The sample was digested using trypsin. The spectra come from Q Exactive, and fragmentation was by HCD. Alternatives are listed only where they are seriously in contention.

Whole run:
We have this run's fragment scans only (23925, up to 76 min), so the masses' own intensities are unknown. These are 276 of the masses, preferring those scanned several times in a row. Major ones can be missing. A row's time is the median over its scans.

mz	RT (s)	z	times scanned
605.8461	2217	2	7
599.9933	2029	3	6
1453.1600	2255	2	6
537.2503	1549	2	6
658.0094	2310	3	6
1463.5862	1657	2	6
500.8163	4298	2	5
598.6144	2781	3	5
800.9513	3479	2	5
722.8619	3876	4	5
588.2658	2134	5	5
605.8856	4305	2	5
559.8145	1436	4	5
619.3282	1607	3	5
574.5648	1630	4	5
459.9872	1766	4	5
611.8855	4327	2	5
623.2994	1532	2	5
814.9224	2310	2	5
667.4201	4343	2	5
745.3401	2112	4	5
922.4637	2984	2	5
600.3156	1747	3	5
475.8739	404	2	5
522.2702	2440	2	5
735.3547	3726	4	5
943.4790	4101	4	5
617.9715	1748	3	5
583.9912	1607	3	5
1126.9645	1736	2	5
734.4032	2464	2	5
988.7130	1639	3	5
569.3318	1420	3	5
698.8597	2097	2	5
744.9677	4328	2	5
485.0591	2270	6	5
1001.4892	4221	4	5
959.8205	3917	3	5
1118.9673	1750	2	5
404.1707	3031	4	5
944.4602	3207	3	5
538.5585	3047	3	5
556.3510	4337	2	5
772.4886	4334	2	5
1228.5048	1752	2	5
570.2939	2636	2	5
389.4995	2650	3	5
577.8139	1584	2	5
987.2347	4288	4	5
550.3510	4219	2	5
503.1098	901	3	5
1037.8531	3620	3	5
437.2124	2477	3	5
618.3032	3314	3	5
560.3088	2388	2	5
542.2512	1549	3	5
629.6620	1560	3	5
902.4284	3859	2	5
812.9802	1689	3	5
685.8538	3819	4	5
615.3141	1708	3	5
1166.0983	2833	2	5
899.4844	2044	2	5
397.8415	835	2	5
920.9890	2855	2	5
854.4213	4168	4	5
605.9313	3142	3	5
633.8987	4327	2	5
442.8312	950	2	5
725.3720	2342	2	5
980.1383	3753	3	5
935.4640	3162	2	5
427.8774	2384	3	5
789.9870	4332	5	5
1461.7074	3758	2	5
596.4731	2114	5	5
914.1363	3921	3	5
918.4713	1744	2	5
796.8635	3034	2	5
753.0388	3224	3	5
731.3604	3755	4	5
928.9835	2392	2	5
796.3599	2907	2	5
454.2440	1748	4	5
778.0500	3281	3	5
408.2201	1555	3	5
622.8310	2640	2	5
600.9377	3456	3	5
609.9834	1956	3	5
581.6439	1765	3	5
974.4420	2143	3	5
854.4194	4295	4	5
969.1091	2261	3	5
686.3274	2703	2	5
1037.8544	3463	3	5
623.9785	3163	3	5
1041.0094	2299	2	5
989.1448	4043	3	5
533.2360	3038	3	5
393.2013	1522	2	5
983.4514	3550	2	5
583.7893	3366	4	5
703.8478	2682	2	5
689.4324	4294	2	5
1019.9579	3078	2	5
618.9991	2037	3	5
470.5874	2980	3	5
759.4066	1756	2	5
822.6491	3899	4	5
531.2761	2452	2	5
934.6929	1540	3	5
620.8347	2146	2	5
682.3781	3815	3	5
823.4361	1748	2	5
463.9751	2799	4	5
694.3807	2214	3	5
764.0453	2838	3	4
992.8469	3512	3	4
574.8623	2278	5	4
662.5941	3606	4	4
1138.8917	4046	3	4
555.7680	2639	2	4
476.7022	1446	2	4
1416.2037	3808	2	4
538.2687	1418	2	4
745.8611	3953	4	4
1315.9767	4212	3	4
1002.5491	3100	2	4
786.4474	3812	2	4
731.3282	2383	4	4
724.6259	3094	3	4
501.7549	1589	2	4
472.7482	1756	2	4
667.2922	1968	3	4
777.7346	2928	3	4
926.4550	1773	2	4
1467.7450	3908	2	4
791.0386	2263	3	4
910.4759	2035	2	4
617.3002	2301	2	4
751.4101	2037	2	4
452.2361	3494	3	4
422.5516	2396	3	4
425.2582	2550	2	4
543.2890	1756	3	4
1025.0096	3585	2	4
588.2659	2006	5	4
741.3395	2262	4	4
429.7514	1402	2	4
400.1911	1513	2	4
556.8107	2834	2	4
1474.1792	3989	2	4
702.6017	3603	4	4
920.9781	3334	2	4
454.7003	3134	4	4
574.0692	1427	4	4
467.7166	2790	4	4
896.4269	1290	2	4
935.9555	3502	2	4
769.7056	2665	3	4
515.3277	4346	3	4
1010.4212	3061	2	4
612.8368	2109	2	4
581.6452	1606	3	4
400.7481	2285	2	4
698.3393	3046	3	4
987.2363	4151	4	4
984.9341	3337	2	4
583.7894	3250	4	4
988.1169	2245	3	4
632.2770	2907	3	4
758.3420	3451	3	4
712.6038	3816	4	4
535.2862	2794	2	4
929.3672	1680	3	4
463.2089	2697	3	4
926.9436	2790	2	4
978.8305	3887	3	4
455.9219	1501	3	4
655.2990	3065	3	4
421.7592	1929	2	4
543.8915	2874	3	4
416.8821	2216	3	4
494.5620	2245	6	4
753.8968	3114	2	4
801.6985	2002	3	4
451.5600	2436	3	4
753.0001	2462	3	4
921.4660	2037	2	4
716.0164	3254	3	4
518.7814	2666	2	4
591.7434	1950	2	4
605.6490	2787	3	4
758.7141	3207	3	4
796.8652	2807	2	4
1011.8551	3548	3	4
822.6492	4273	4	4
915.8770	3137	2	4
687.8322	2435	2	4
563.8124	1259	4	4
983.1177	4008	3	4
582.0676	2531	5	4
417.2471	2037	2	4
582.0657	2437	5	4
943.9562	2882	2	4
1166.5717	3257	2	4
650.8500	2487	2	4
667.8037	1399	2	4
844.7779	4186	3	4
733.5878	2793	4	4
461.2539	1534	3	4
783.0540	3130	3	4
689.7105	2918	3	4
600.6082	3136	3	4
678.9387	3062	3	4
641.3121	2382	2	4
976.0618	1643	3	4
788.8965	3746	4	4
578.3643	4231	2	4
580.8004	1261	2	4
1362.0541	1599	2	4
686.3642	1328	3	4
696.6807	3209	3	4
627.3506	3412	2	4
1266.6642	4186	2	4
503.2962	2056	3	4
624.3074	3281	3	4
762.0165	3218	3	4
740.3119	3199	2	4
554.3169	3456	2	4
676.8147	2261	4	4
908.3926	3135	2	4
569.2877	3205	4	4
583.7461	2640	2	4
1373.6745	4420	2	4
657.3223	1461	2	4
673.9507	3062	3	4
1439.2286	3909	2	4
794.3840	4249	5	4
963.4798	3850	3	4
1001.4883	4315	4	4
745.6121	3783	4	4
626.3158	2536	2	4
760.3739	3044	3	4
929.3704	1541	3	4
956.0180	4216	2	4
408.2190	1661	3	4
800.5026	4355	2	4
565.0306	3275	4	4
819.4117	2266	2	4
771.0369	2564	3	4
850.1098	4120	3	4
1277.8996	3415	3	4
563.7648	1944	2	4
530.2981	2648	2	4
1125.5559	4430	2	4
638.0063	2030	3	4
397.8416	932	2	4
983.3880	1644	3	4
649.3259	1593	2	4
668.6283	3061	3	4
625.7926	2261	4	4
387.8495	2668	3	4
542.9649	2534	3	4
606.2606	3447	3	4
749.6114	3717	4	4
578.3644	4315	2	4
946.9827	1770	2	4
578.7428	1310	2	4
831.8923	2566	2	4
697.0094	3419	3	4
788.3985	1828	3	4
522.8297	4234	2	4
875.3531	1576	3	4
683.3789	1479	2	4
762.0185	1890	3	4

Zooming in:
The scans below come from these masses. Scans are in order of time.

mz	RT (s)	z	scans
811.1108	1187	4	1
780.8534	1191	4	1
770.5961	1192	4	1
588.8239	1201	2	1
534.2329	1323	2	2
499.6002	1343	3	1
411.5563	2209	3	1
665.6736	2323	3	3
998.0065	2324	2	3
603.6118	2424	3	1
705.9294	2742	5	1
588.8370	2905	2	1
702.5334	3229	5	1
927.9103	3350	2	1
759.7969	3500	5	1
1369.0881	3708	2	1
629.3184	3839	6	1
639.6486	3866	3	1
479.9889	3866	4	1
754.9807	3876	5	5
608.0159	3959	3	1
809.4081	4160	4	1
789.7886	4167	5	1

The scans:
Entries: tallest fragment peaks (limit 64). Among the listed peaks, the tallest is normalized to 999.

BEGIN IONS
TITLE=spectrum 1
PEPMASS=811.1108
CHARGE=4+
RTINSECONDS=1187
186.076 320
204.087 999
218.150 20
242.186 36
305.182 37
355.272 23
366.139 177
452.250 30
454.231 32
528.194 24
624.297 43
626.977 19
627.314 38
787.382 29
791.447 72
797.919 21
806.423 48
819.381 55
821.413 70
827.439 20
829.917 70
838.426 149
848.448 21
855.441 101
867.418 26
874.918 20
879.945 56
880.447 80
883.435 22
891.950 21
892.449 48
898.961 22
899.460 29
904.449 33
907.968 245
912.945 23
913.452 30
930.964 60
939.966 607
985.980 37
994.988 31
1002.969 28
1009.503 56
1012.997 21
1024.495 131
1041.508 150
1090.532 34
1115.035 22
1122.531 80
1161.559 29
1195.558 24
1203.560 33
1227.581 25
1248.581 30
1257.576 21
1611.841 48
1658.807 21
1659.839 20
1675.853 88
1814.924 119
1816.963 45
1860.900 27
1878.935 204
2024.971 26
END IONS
Rank 1: IKIM(+15.99)ESHPN(+1565.56)GTFSAK
Chance of being right: 90%
Peak annotations:
- 186.076: ox HexNAc-H2O
- 204.087: ox HexNAc
- 218.150: y2
- 242.186: b2
- 305.182: y3
- 355.272: b3
- 366.139: ox HexHexNAc
- 452.250: y4
- 528.194: ox Hex2HexNAc
- 626.977: Y1+++
- 627.314: Y1+++ M+1
- 821.413: y8
- 827.439: a7
- 855.441: b7
- 939.966: Y1++
- 1012.997: Y1+Fuc++
- 1041.508: Y2++
- 1122.531: Y3++
- 1203.560: Y4++
- 1675.853: Y0
- 1878.935: Y1
- 2024.971: Y1+Fuc

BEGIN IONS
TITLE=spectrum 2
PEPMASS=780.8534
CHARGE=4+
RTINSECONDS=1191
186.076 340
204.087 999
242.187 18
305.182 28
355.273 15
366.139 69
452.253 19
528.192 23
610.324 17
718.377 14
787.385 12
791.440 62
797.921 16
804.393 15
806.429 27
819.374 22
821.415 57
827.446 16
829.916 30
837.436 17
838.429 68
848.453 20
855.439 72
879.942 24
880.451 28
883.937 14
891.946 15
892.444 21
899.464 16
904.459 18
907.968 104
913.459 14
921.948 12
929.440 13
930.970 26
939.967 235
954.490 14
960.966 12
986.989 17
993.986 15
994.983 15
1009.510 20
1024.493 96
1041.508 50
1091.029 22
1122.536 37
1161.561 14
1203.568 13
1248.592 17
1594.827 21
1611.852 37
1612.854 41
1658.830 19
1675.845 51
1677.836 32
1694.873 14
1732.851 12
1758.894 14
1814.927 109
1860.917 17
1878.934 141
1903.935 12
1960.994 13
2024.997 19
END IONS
Rank 1: IKIM(+15.99)ESHPN(+1444.53)GTFSAK
Chance of being right: 90%
Peak annotations:
- 186.076: ox HexNAc-H2O
- 204.087: ox HexNAc
- 242.187: b2
- 305.182: y3
- 355.273: b3
- 366.139: ox HexHexNAc
- 452.253: y4
- 528.192: ox Hex2HexNAc
- 610.324: y6
- 718.377: b6
- 791.440: b7-CH4SO
- 804.393: y8-NH3
- 821.415: y8
- 827.446: a7
- 837.436: b7-H2O
- 855.439: b7
- 939.967: Y1++
- 1041.508: Y2++
- 1122.536: Y3++
- 1203.568: Y4++
- 1675.845: Y0
- 1878.934: Y1
- 2024.997: Y1+Fuc

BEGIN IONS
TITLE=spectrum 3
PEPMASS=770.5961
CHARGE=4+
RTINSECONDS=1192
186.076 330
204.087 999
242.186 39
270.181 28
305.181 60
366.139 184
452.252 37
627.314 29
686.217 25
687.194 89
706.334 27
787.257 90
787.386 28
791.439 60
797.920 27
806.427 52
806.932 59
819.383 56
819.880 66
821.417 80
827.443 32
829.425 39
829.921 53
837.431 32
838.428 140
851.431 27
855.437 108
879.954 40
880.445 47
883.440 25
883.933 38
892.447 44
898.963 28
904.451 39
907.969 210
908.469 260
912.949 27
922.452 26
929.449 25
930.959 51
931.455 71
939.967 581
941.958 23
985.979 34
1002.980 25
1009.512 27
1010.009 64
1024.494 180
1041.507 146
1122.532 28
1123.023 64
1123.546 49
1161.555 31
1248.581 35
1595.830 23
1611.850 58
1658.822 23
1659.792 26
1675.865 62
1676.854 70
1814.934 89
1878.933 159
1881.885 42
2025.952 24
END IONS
Rank 1: IKIM(+15.99)ESHPN(+1403.51)GTFSAK
Chance of being right: 90%
Peak annotations:
- 186.076: ox HexNAc-H2O
- 204.087: ox HexNAc
- 242.186: b2
- 305.181: y3
- 366.139: ox HexHexNAc
- 452.252: y4
- 791.439: b7-CH4SO
- 821.417: y8
- 827.443: a7
- 837.431: b7-H2O
- 855.437: b7
- 939.967: Y1++
- 1041.507: Y2++
- 1122.532: Y3++
- 1123.546: b10
- 1675.865: Y0
- 1878.933: Y1

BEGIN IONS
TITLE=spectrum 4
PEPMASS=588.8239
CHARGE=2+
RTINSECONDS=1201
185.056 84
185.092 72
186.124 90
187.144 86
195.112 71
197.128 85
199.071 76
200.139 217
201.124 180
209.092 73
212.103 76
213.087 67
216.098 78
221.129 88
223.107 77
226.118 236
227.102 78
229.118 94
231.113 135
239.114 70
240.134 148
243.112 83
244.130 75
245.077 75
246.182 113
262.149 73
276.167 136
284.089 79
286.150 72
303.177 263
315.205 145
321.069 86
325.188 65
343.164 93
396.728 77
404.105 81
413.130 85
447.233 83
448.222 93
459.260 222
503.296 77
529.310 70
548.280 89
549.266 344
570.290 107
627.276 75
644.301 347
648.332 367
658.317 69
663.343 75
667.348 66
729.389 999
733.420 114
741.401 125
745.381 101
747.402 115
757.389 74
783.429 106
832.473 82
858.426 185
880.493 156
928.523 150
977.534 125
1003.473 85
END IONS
Rank 1: FTAKPETVQR
Chance of being right: 75%
Alternative assignments: other (confidence 25%)
Peak annotations:
- 221.129: a2
- 231.113: b2-H2O
- 286.150: y2-NH3
- 303.177: y2
- 503.296: y4
- 729.389: y6
- 757.389: b7-H2O
- 928.523: y8

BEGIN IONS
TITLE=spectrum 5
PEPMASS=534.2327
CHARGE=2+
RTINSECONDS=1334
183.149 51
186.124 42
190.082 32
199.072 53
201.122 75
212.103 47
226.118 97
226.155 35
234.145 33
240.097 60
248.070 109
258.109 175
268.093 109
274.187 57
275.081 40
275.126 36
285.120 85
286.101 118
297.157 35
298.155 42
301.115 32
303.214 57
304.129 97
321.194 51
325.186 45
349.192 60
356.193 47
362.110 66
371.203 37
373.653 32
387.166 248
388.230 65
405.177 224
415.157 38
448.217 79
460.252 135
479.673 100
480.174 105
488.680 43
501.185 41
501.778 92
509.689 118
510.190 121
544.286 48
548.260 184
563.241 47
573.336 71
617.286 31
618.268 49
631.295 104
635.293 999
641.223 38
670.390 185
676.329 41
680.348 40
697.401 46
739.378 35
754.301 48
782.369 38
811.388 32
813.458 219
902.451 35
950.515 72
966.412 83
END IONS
Rank 1: TD(-18.01)SFSC(+57.02)NVR
Chance of being right: 75%
Alternative assignments: T(-18.01)DSFSC(+57.02)NVR (confidence 10%); TDS(-18.01)FSC(+57.02)NVR (confidence 5%)
Peak annotations (first sequence):
- 199.072: b2
- 258.109: a3
- 268.093: b3-H2O
- 274.187: y2
- 286.101: b3
- 362.110: SC(+57.02)N internal
- 371.203: y3-NH3
- 388.230: y3
- 415.157: b4-H2O
- 548.260: y4
- 617.286: y5-H2O
- 618.268: y5-NH3
- 635.293: y5
- 782.369: y6
- 966.412: y8

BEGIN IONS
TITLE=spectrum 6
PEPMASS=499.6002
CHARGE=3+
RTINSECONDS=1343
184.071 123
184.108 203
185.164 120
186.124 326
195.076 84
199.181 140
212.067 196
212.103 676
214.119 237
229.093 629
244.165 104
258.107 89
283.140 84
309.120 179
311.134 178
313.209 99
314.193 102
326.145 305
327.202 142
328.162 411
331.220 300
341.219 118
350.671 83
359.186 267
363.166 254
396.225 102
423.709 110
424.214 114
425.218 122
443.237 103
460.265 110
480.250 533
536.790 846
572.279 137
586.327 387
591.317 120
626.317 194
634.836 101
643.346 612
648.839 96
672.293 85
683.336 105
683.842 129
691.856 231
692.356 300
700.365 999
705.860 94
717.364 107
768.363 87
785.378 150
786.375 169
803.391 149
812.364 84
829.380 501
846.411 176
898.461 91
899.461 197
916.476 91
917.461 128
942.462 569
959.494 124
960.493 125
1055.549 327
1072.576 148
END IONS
Rank 1: PNNVIIEQEERR
Chance of being right: 99%
Peak annotations:
- 184.108: a2
- 186.124: NV-CO internal
- 195.076: b2-NH3
- 212.103: b2
- 214.119: NV internal
- 229.093: NN internal
- 258.107: EQ internal
- 309.120: b3-NH3
- 313.209: y2-H2O
- 314.193: y2-NH3
- 326.145: b3
- 327.202: NVI internal
- 328.162: NNV internal
- 331.220: y2
- 350.671: y5-NH3++
- 359.186: y5++
- 423.709: y6++
- 424.214: y6++ M+1
- 425.218: b4
- 443.237: y3-NH3
- 460.265: y3
- 480.250: y7++
- 536.790: y8++
- 572.279: y4-NH3
- 586.327: y9++
- 634.836: y10-NH3++
- 643.346: y10++
- 691.856: y11-NH3++
- 692.356: y11-NH3++ M+1
- 700.365: y11++
- 717.364: y5
- 829.380: y6-NH3
- 846.411: y6
- 942.462: y7-NH3
- 959.494: y7
- 960.493: y7 M+1
- 1055.549: y8-NH3
- 1072.576: y8

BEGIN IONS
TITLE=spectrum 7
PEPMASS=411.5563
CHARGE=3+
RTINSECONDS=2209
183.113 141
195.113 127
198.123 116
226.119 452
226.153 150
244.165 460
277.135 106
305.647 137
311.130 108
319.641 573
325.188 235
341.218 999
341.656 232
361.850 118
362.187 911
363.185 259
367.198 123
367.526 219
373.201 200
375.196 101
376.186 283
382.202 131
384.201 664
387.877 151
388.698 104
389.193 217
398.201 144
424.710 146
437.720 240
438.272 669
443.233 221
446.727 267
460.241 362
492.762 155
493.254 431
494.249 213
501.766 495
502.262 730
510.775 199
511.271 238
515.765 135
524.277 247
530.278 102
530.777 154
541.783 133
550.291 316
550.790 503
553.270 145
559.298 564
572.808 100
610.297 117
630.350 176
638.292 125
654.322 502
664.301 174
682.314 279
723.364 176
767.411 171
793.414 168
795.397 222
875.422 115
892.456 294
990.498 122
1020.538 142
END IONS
Rank 1: (+57.02)-NPNAPMLPPPK
Chance of being right: 20%
Alternative assignments: NPNAPM(+57.02)LPPPK (confidence 15%); other (confidence 65%)
Peak annotations (first sequence):
- 226.153: y2-H2O
- 244.165: y2
- 341.218: y3
- 438.272: y4
- 795.397: b7
- 875.422: b8-NH3

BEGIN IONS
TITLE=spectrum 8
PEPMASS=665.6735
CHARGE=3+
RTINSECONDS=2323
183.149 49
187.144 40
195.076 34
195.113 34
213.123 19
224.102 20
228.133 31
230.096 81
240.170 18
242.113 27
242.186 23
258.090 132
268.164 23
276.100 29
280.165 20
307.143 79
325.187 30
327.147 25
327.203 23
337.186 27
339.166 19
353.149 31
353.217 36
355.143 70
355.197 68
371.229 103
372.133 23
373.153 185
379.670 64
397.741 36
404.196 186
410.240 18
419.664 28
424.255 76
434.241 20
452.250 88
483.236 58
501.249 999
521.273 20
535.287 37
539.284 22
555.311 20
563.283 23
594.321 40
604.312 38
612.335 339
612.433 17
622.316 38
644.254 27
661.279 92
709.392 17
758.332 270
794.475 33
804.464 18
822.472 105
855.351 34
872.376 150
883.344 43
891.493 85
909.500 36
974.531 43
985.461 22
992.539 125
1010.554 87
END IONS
Rank 1: KLEPSGPISTINPC(+57.02)PPC(+57.02)K
Chance of being right: 99%
Peak annotations:
- 195.113: PP internal
- 224.102: PSG-H2O internal
- 228.133: IN internal
- 230.096: PC(+57.02)-CO internal
- 242.113: PSG internal
- 242.186: b2
- 258.090: PC(+57.02) internal
- 268.164: GPI internal
- 307.143: y2
- 325.187: INP internal
- 339.166: PSGP internal
- 353.217: b3-H2O
- 355.143: PC(+57.02)P internal
- 355.197: b7++
- 371.229: b3
- 372.133: NPC(+57.02) internal
- 379.670: y6++
- 404.196: y3
- 452.250: PSGPI internal
- 483.236: y4-H2O
- 501.249: y4
- 539.284: PSGPIS internal
- 555.311: b5
- 594.321: b6-H2O
- 612.335: b6
- 644.254: y5-NH3
- 661.279: y5
- 709.392: b7
- 758.332: y6
- 794.475: a8
- 804.464: b8-H2O
- 822.472: b8
- 855.351: y7-NH3
- 872.376: y7
- 891.493: b9-H2O
- 909.500: b9
- 985.461: y8
- 992.539: b10-H2O
- 1010.554: b10

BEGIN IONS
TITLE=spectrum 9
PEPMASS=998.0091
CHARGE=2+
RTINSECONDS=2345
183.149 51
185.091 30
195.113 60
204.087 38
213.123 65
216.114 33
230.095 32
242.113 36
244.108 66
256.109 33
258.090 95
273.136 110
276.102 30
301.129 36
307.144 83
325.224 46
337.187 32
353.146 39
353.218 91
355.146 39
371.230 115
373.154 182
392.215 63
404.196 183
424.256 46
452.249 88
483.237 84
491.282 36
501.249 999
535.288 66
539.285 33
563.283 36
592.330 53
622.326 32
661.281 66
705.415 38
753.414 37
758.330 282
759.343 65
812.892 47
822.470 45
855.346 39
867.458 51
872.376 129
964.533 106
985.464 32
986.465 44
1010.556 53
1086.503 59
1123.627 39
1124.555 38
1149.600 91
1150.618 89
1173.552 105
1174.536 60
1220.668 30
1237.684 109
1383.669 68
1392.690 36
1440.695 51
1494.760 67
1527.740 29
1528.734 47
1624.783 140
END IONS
Same neutral mass as scan 8, in a different charge state and at about the same time. Recurring here: that scan's b10, y2, y3, y4, y5, y6, y7 and y8.
Rank 1: KLEPSGPISTINPC(+57.02)PPC(+57.02)K
Chance of being right: 99%
Peak annotations:
- 185.091: PS internal
- 195.113: PP internal
- 230.095: PC(+57.02)-CO internal
- 242.113: PSG internal
- 258.090: PC(+57.02) internal
- 307.144: y2
- 353.218: b3-H2O
- 355.146: PC(+57.02)P internal
- 371.230: b3
- 404.196: y3
- 452.249: PSGPI internal
- 483.237: y4-H2O
- 501.249: y4
- 539.285: PSGPIS internal
- 661.281: y5
- 758.330: y6
- 812.892: y15++
- 822.470: b8
- 855.346: y7-NH3
- 872.376: y7
- 985.464: y8
- 1010.556: b10
- 1086.503: y9
- 1123.627: b11
- 1173.552: y10
- 1220.668: b12-NH3
- 1237.684: b12
- 1383.669: y12
- 1440.695: y13
- 1494.760: b14
- 1527.740: y14
- 1528.734: y14 M+1
- 1624.783: y15

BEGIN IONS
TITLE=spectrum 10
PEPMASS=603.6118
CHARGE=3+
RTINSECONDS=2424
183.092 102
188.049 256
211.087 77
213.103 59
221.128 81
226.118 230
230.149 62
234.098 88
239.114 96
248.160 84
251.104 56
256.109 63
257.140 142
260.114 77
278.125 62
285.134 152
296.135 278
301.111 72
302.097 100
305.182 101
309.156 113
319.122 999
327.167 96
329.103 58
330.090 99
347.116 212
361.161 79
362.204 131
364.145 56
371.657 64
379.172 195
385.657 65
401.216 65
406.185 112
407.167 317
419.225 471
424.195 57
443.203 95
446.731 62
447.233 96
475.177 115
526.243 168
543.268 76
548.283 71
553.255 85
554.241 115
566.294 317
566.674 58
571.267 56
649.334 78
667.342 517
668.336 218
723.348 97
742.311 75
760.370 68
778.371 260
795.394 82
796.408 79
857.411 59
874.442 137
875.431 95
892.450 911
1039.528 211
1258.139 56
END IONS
Rank 1: C(+57.02)WQGTHFPQTFGGGTK
Chance of being right: 99%
Peak annotations:
- 226.118: PQ internal
- 230.149: y2-H2O
- 239.114: TH internal
- 248.160: y2
- 257.140: HF-CO internal
- 278.125: GTH-H2O internal
- 285.134: HF internal
- 296.135: GTH internal
- 305.182: y3
- 309.156: PQT-H2O internal
- 319.122: a2
- 327.167: PQT internal
- 329.103: b2-H2O
- 347.116: b2
- 362.204: y4
- 385.657: b6++
- 401.216: y5-H2O
- 419.225: y5
- 424.195: QGTH internal
- 443.203: GTHF internal
- 446.731: y9++
- 475.177: b3
- 548.283: y6-H2O
- 566.294: y6
- 649.334: y7-H2O
- 667.342: y7
- 723.348: y14-NH3++
- 778.371: y8-NH3
- 795.394: y8
- 874.442: y9-H2O
- 875.431: y9-NH3
- 892.450: y9
- 1039.528: y10

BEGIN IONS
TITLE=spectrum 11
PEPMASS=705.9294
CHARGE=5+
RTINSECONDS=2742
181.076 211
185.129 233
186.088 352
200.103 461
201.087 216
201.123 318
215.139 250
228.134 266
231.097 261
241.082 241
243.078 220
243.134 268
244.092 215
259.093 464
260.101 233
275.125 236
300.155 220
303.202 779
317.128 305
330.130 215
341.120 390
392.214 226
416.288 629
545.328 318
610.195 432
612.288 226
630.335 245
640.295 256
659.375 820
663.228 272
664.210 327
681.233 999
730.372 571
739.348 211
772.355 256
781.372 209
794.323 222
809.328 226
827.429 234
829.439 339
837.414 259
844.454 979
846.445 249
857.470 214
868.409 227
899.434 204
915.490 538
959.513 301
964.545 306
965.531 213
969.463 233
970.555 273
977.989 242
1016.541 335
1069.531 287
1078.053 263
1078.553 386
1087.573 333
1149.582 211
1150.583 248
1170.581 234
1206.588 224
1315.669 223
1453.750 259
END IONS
Rank 1: TSM(+15.99)C(+57.02)NAMEDMGLVIEVHHHEVATAGQNEIGVK picked at isotope +2
Chance of being right: 90%
Peak annotations:
- 300.155: EVA internal
- 303.202: y3
- 317.128: NAM internal
- 416.288: y4
- 545.328: y5
- 610.195: b5
- 659.375: y6
- 663.228: b6-H2O
- 664.210: b6-NH3
- 681.233: b6
- 827.429: y8-NH3
- 844.454: y8
- 915.490: y9
- 977.989: y18++
- 1016.541: y10
- 1087.573: y11

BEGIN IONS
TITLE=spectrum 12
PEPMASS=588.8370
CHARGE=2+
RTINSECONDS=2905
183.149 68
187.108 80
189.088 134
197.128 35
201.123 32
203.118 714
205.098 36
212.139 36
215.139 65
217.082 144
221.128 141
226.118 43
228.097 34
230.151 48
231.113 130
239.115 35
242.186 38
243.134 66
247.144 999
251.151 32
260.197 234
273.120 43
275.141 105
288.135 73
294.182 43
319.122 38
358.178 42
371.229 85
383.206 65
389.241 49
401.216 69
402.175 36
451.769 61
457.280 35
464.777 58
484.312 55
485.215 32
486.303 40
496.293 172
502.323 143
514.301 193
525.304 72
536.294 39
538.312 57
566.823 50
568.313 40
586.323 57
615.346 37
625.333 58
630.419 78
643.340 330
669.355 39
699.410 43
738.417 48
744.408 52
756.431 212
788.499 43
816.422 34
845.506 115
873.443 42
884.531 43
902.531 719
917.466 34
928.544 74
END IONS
Rank 1: (+26.02)-TFGGGTKLEIK
Chance of being right: 70%
Alternative assignments: (+26.02)-TFGGGTKLELK (confidence 10%); other (confidence 20%)
Peak annotations (first sequence):
- 205.098: FG internal
- 212.139: TK-H2O internal
- 215.139: LE-CO internal
- 230.151: TK internal
- 242.186: y2-H2O
- 243.134: LE internal
- 247.144: a2
- 260.197: y2
- 273.120: GGGT internal
- 275.141: b2
- 371.229: y3-H2O
- 389.241: y3
- 451.769: y9++
- 484.312: y4-H2O
- 502.323: y4
- 525.304: y10++
- 630.419: y5
- 845.506: y8
- 884.531: y9-H2O
- 902.531: y9
- 917.466: b9

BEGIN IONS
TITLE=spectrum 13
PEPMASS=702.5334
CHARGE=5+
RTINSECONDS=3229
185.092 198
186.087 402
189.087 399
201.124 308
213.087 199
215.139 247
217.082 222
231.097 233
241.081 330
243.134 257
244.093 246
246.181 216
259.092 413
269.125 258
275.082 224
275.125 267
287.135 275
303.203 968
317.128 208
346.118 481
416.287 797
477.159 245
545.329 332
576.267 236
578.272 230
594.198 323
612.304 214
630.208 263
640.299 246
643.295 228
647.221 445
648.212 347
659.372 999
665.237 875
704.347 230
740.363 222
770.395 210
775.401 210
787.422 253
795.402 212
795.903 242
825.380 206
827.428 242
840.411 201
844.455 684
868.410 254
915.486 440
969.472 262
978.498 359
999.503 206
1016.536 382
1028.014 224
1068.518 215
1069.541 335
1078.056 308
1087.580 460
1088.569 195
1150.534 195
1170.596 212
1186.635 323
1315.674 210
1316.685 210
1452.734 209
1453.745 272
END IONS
Rank 1: TSMC(+57.02)NAMEDMGLVIEVHHHEVATAGQNEIGVK picked at isotope +1
Chance of being right: 99%
Peak annotations:
- 186.087: NA internal
- 189.087: b2
- 215.139: IE-CO internal
- 243.134: IE internal
- 244.093: NE internal
- 246.181: y2
- 275.082: C(+57.02)N internal
- 275.125: HH internal
- 303.203: y3
- 317.128: NAM internal
- 346.118: C(+57.02)NA internal
- 416.287: y4
- 477.159: MC(+57.02)NA internal
- 545.329: y5
- 594.198: b5
- 647.221: b6-H2O
- 648.212: b6-NH3
- 659.372: y6
- 665.237: b6
- 770.395: y7-NH3
- 787.422: y7
- 795.402: y15++
- 795.903: y15++ M+1
- 827.428: y8-NH3
- 844.455: y8
- 915.486: y9
- 969.472: y18-NH3++
- 999.503: y10-NH3
- 1016.536: y10
- 1087.580: y11
- 1186.635: y12
- 1315.674: y13
- 1316.685: y13 M+1
- 1452.734: y14
- 1453.745: y14 M+1

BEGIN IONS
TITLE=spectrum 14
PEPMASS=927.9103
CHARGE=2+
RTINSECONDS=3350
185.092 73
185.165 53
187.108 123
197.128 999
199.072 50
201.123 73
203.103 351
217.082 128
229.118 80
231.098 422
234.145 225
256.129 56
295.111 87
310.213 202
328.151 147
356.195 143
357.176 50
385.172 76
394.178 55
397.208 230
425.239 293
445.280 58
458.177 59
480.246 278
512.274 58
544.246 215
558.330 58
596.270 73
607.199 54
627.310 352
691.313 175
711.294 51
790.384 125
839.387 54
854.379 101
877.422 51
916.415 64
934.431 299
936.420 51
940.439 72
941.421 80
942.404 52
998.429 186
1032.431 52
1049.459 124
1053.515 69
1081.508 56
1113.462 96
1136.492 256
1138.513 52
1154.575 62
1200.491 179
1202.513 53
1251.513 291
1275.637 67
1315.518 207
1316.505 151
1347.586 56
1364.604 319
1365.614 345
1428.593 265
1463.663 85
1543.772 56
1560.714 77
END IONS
Rank 1: TEPVLDSDGSYFM(+15.99)YSK
Chance of being right: 99%
Peak annotations:
- 203.103: a2
- 231.098: b2
- 234.145: y2
- 310.213: PVL internal
- 328.151: b3
- 397.208: y3
- 425.239: PVLD internal
- 458.177: YFM(+15.99) internal
- 480.246: y4-CH4SO
- 512.274: PVLDS internal
- 544.246: y4
- 691.313: y5
- 839.387: b8-H2O
- 854.379: y6
- 934.431: y8-CH4SO
- 998.429: y8
- 1049.459: y9-CH4SO
- 1113.462: y9
- 1136.492: y10-CH4SO
- 1200.491: y10
- 1251.513: y11-CH4SO
- 1315.518: y11
- 1364.604: y12-CH4SO
- 1365.614: y12-CH4SO M+1
- 1428.593: y12
- 1463.663: y13-CH4SO
- 1560.714: y14-CH4SO

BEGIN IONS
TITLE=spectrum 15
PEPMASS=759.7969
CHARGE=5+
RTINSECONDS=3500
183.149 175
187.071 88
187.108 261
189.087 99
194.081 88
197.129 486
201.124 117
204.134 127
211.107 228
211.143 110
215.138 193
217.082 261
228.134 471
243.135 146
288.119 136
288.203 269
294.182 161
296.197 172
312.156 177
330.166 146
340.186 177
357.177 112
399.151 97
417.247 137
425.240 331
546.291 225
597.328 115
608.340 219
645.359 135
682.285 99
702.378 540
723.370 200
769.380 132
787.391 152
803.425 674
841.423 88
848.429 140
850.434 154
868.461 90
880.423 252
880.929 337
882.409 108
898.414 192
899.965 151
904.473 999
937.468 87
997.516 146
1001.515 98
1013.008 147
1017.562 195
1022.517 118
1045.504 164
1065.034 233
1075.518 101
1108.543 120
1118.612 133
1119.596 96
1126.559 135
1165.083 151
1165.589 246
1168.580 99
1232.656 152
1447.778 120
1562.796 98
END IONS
Rank 1: VQETGEIKEPLEISISQDVHDSKNTLTTGVEEIR
Chance of being right: 99%
Peak annotations:
- 183.149: PL-CO internal
- 187.071: GE internal
- 197.129: TL-H2O internal
- 201.124: IS internal
- 211.107: b2-NH3
- 211.143: PL internal
- 215.138: TL internal
- 228.134: b2
- 243.135: EI internal
- 288.119: ETG internal
- 288.203: y2
- 312.156: EIS-H2O internal
- 330.166: EIS internal
- 340.186: EPL internal
- 357.177: b3
- 417.247: y3
- 546.291: y4
- 645.359: y5
- 702.378: y6
- 803.425: y7
- 841.423: y15-H2O++
- 850.434: y15++
- 868.461: b16-H2O++
- 899.965: y16++
- 904.473: y8
- 1013.008: y18-NH3++
- 1017.562: y9
- 1065.034: y19++
- 1108.543: b20-NH3++
- 1118.612: y10
- 1165.083: y21++
- 1165.589: b21-H2O++
- 1232.656: y11
- 1447.778: y13
- 1562.796: y14

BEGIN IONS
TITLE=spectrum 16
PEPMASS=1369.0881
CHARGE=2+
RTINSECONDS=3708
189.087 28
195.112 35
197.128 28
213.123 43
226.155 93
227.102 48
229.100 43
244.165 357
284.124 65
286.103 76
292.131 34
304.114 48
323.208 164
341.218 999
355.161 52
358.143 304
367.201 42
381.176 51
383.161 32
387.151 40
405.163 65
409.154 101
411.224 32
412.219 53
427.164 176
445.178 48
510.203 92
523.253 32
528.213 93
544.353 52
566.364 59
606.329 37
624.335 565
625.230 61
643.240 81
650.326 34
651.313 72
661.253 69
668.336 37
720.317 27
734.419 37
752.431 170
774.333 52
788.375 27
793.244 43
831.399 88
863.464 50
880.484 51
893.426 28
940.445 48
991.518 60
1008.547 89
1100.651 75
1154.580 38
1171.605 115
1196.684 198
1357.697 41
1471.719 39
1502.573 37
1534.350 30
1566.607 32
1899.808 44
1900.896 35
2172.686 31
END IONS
Rank 1: C(+39.99)ITSTDIDDDM(+15.99)NWYQQKPGEPPK
Chance of being right: 70%
Alternative assignments: other (confidence 30%)
Peak annotations:
- 189.087: TS internal
- 195.112: PP internal
- 226.155: y2-H2O
- 227.102: EP internal
- 229.100: a2
- 244.165: y2
- 284.124: PGE internal
- 286.103: STD-H2O internal
- 292.131: YQ internal
- 304.114: STD internal
- 323.208: y3-H2O
- 341.218: y3
- 358.143: b3
- 381.176: PGEP internal
- 405.163: TSTD internal
- 412.219: KPGE internal
- 427.164: b4-H2O
- 445.178: b4
- 528.213: b5-H2O
- 606.329: y6-H2O
- 624.335: y6
- 643.240: b6-H2O
- 661.253: b6
- 734.419: y7-H2O
- 752.431: y7
- 774.333: b7
- 863.464: y8-NH3
- 880.484: y8
- 991.518: y9-NH3
- 1008.547: y9
- 1154.580: y10-NH3
- 1171.605: y10
- 1357.697: y11
- 1471.719: y12
- 1502.573: b13-CH4SO

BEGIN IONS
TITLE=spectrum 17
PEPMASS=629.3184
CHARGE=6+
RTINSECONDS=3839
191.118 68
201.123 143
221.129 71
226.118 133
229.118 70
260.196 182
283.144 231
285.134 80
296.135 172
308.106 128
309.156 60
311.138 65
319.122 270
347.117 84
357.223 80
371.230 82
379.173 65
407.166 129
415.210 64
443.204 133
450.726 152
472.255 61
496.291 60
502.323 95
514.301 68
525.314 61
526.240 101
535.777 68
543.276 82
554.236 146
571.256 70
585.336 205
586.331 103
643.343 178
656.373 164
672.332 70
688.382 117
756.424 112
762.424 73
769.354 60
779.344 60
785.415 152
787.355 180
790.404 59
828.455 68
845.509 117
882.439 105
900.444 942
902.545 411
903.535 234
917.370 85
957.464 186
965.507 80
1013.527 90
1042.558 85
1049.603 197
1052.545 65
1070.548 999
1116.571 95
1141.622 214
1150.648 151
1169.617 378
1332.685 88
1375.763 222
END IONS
Rank 1: ISRVEAEDLGVYYC(+57.02)FQGSHFPYTFGGGTKLEIK picked at isotope +2
Chance of being right: 98%
Peak annotations:
- 201.123: b2
- 229.118: VE internal
- 260.196: y2
- 285.134: HF internal
- 308.106: C(+57.02)F internal
- 357.223: b3
- 371.230: y3-H2O
- 450.726: b8++
- 472.255: SRVE internal
- 502.323: y4
- 535.777: b10++
- 585.336: b5
- 656.373: b6
- 785.415: b7
- 845.509: y8
- 882.439: b8-H2O
- 900.444: b8
- 1013.527: b9
- 1042.558: a10
- 1049.603: y10
- 1052.545: b10-H2O
- 1070.548: b10
- 1141.622: a11
- 1150.648: y11
- 1169.617: b11
- 1332.685: b12

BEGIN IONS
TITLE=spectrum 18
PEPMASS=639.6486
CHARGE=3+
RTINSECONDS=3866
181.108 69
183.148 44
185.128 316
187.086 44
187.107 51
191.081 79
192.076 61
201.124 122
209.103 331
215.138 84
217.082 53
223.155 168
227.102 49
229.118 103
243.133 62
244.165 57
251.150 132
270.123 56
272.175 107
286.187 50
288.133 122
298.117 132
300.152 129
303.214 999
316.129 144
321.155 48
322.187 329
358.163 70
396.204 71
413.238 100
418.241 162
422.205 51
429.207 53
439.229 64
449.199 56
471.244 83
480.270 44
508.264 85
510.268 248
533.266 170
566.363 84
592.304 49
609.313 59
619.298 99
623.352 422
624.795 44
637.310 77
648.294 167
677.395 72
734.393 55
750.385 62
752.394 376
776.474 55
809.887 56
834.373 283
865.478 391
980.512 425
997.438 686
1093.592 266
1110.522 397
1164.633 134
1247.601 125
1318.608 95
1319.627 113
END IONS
Rank 1: GLEWLAHIYWDDDKR
Chance of being right: 99%
Peak annotations:
- 286.187: y2-NH3
- 300.152: b3
- 303.214: y2
- 322.187: LAH internal
- 418.241: y3
- 508.264: WLAH internal
- 533.266: y4
- 648.294: y5
- 834.373: y6
- 997.438: y7
- 1110.522: y8
- 1318.608: y10
Likely co-fragmented peptide: LALDIEIATYR, charge 2, m/z 639.36; its peaks: b2 185.128, b4 413.238, y3 439.229, y4 510.268, y5 623.352, y6 752.394, y7 865.478, y9 1093.592

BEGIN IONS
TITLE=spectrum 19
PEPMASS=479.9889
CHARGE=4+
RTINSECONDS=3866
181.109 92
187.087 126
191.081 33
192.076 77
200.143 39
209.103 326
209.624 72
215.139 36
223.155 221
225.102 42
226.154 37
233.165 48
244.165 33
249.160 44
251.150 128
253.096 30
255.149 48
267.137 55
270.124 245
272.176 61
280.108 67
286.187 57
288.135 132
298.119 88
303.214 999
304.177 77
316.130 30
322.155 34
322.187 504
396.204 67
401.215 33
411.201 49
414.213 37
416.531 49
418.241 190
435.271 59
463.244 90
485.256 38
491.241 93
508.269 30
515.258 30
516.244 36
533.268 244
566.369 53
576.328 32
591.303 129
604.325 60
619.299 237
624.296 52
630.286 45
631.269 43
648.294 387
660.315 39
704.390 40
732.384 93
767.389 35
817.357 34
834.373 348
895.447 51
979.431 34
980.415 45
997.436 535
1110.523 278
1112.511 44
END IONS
The same neutral mass as scan 18, at another charge and at about the same time. The peaks in common include that scan's y2, y3, y4, y5, y6, y7 and y8.
Rank 1: GLEWLAHIYWDDDKR
Chance of being right: 99%
Peak annotations:
- 181.109: AH-CO internal
- 209.103: AH internal
- 209.624: y3++
- 223.155: HI-CO internal
- 251.150: HI internal
- 267.137: y4++
- 286.187: y2-NH3
- 288.135: EW-CO internal
- 298.119: EW-H2O internal
- 303.214: y2
- 316.130: EW internal
- 322.187: LAH internal
- 401.215: y3-NH3
- 414.213: HIY internal
- 416.531: y9+++
- 418.241: y3
- 435.271: LAHI internal
- 508.269: WLAH internal
- 515.258: y4-H2O
- 516.244: y4-NH3
- 533.268: y4
- 624.296: y9++
- 630.286: y5-H2O
- 631.269: y5-NH3
- 648.294: y5
- 834.373: y6
- 979.431: y7-H2O
- 980.415: y7-NH3
- 997.436: y7
- 1110.523: y8

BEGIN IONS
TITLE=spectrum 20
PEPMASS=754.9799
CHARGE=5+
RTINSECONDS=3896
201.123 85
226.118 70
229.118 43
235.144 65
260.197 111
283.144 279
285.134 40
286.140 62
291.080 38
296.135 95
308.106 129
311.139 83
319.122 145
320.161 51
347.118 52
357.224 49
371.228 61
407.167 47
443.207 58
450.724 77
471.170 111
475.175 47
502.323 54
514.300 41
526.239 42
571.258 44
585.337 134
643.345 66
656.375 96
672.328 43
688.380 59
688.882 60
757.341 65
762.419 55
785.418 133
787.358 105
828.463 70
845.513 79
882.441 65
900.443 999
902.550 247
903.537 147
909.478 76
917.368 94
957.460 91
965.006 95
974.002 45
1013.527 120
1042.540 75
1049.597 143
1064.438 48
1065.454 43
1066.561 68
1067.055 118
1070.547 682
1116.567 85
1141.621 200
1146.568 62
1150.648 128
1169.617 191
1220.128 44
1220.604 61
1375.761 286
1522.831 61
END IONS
Rank 1: ISRVEAEDLGVYYC(+57.02)FQGSHFPYTFGGGTKLEIK picked at isotope +2
Chance of being right: 90%
Peak annotations:
- 201.123: b2
- 229.118: VE internal
- 260.197: y2
- 285.134: HF internal
- 286.140: DLG internal
- 308.106: C(+57.02)F internal
- 320.161: GVY internal
- 357.224: b3
- 371.228: y3-H2O
- 450.724: b8++
- 471.170: YC(+57.02)F internal
- 502.323: y4
- 585.337: b5
- 656.375: b6
- 785.418: b7
- 845.513: y8
- 882.441: b8-H2O
- 900.443: b8
- 1013.527: b9
- 1049.597: y10
- 1070.547: b10
- 1141.621: a11
- 1150.648: y11
- 1169.617: b11

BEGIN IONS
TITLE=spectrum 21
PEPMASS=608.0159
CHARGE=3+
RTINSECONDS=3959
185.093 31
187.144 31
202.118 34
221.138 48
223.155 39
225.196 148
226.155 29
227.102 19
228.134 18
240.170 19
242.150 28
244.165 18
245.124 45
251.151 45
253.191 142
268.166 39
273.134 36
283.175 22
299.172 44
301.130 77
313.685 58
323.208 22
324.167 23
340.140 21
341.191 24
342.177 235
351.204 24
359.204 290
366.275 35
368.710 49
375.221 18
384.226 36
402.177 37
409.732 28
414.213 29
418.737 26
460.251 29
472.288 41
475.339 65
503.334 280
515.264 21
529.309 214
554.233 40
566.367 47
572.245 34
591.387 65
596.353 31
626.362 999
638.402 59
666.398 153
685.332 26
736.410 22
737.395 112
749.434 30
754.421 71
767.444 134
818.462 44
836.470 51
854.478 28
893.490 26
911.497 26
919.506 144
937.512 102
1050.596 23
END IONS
Rank 1: (+26.02)-LLIHYTSTLQPGIPSR
Chance of being right: 90%
Peak annotations:
- 185.093: PS internal
- 223.155: IH-CO internal
- 225.196: a2
- 228.134: y4-NH3++
- 242.150: LQ internal
- 245.124: y2-NH3
- 251.151: IH internal
- 253.191: b2
- 268.166: PGI internal
- 273.134: HY-CO internal
- 301.130: HY internal
- 313.685: y6++
- 341.191: y3-H2O
- 342.177: y3-NH3
- 359.204: y3
- 366.275: b3
- 368.710: y7-H2O++
- 375.221: b6-H2O++
- 384.226: b6++
- 402.177: HYT internal
- 414.213: IHY internal
- 418.737: b7-H2O++
- 472.288: y4
- 475.339: a4
- 503.334: b4
- 515.264: IHYT internal
- 529.309: y5
- 626.362: y6
- 638.402: a5
- 666.398: b5
- 736.410: y7-H2O
- 737.395: y7-NH3
- 749.434: b6-H2O
- 754.421: y7
- 767.444: b6
- 836.470: b7-H2O
- 854.478: b7
- 937.512: b8-H2O
- 1050.596: b9-H2O

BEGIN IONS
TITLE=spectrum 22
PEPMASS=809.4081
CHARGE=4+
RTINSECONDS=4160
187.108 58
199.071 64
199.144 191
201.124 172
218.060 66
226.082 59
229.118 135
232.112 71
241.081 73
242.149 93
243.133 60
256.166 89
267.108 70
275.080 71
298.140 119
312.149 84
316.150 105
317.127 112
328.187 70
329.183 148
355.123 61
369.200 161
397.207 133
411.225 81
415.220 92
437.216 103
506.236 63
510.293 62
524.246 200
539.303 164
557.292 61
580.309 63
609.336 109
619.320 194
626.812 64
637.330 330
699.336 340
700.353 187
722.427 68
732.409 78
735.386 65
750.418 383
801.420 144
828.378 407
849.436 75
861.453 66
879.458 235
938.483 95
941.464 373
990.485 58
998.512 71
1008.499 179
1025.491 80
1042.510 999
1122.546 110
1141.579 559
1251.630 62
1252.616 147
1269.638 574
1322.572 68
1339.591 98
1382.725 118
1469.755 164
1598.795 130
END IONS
Rank 1: GIEHSLIEENC(+57.02)GVVVESIQVTLEC(+57.02)GLGHR
Chance of being right: 99%
Peak annotations:
- 199.144: VV internal
- 201.124: SL internal
- 218.060: C(+57.02)G internal
- 229.118: VE internal
- 242.149: IQ internal
- 243.133: IE internal
- 256.166: GVV internal
- 267.108: EH internal
- 275.080: NC(+57.02) internal
- 298.140: VES-H2O internal
- 316.150: VES internal
- 317.127: C(+57.02)GV internal
- 328.187: VVE internal
- 329.183: SIQ internal
- 369.200: y3
- 415.220: VVES internal
- 437.216: b4
- 506.236: b5-H2O
- 524.246: b5
- 539.303: y5
- 609.336: a6
- 619.320: b6-H2O
- 626.812: y11-NH3++
- 637.330: b6
- 699.336: y6
- 732.409: b7-H2O
- 735.386: y13++
- 750.418: b7
- 828.378: y7
- 849.436: y15++
- 861.453: b8-H2O
- 879.458: b8
- 941.464: y8
- 990.485: b9-H2O
- 1008.499: b9
- 1025.491: y9-NH3
- 1042.510: y9
- 1122.546: b10
- 1141.579: y10
- 1251.630: y11-H2O
- 1252.616: y11-NH3
- 1269.638: y11
- 1322.572: b12-NH3
- 1339.591: b12
- 1382.725: y12
- 1469.755: y13
- 1598.795: y14

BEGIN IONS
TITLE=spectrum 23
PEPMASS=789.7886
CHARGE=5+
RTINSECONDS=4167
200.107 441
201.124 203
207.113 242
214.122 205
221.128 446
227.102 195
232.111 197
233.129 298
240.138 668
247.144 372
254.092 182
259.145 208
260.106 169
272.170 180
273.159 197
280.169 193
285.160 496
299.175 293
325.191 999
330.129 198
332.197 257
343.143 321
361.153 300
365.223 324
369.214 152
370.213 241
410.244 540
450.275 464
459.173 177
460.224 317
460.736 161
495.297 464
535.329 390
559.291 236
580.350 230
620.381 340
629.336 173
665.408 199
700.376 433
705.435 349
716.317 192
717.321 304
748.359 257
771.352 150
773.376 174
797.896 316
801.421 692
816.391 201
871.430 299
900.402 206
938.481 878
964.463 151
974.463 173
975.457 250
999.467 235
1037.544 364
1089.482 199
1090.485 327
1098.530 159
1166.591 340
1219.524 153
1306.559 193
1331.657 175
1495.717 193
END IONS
Rank 1: VTC(+57.02)VVVDVSEEEPDVQFSWFVNNVEVHTAQTQPR
Chance of being right: 90%
Peak annotations:
- 201.124: b2
- 272.170: y2
- 343.143: b3-H2O
- 361.153: b3
- 460.224: b4
- 460.736: y8-H2O++
- 559.291: b5
- 629.336: y5
- 700.376: y6
- 773.376: b7
- 801.421: y7
- 938.481: y8
- 1037.544: y9
- 1166.591: y10

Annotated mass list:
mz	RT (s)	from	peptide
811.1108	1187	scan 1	IKIM(+15.99)ESHPN(+1565.56)GTFSAK
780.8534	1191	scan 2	IKIM(+15.99)ESHPN(+1444.53)GTFSAK
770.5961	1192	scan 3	IKIM(+15.99)ESHPN(+1403.51)GTFSAK
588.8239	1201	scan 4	FTAKPETVQR (uncertain)
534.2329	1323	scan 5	TD(-18.01)SFSC(+57.02)NVR (site uncertain)
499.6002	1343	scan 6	PNNVIIEQEERR
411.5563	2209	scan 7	(+57.02)-NPNAPMLPPPK (only a guess)
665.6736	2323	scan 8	KLEPSGPISTINPC(+57.02)PPC(+57.02)K
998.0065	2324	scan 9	KLEPSGPISTINPC(+57.02)PPC(+57.02)K
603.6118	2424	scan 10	C(+57.02)WQGTHFPQTFGGGTK
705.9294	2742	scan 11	TSM(+15.99)C(+57.02)NAMEDMGLVIEVHHHEVATAGQNEIGVK picked at isotope +2
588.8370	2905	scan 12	(+26.02)-TFGGGTKLEIK (I or L uncertain)
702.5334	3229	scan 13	TSMC(+57.02)NAMEDMGLVIEVHHHEVATAGQNEIGVK picked at isotope +1
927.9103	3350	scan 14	TEPVLDSDGSYFM(+15.99)YSK
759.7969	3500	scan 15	VQETGEIKEPLEISISQDVHDSKNTLTTGVEEIR
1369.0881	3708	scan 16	C(+39.99)ITSTDIDDDM(+15.99)NWYQQKPGEPPK (uncertain)
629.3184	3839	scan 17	ISRVEAEDLGVYYC(+57.02)FQGSHFPYTFGGGTKLEIK picked at isotope +2
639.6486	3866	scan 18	GLEWLAHIYWDDDKR
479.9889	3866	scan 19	GLEWLAHIYWDDDKR
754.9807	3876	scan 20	ISRVEAEDLGVYYC(+57.02)FQGSHFPYTFGGGTKLEIK picked at isotope +2
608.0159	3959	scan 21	(+26.02)-LLIHYTSTLQPGIPSR
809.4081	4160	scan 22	GIEHSLIEENC(+57.02)GVVVESIQVTLEC(+57.02)GLGHR
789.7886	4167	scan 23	VTC(+57.02)VVVDVSEEEPDVQFSWFVNNVEVHTAQTQPR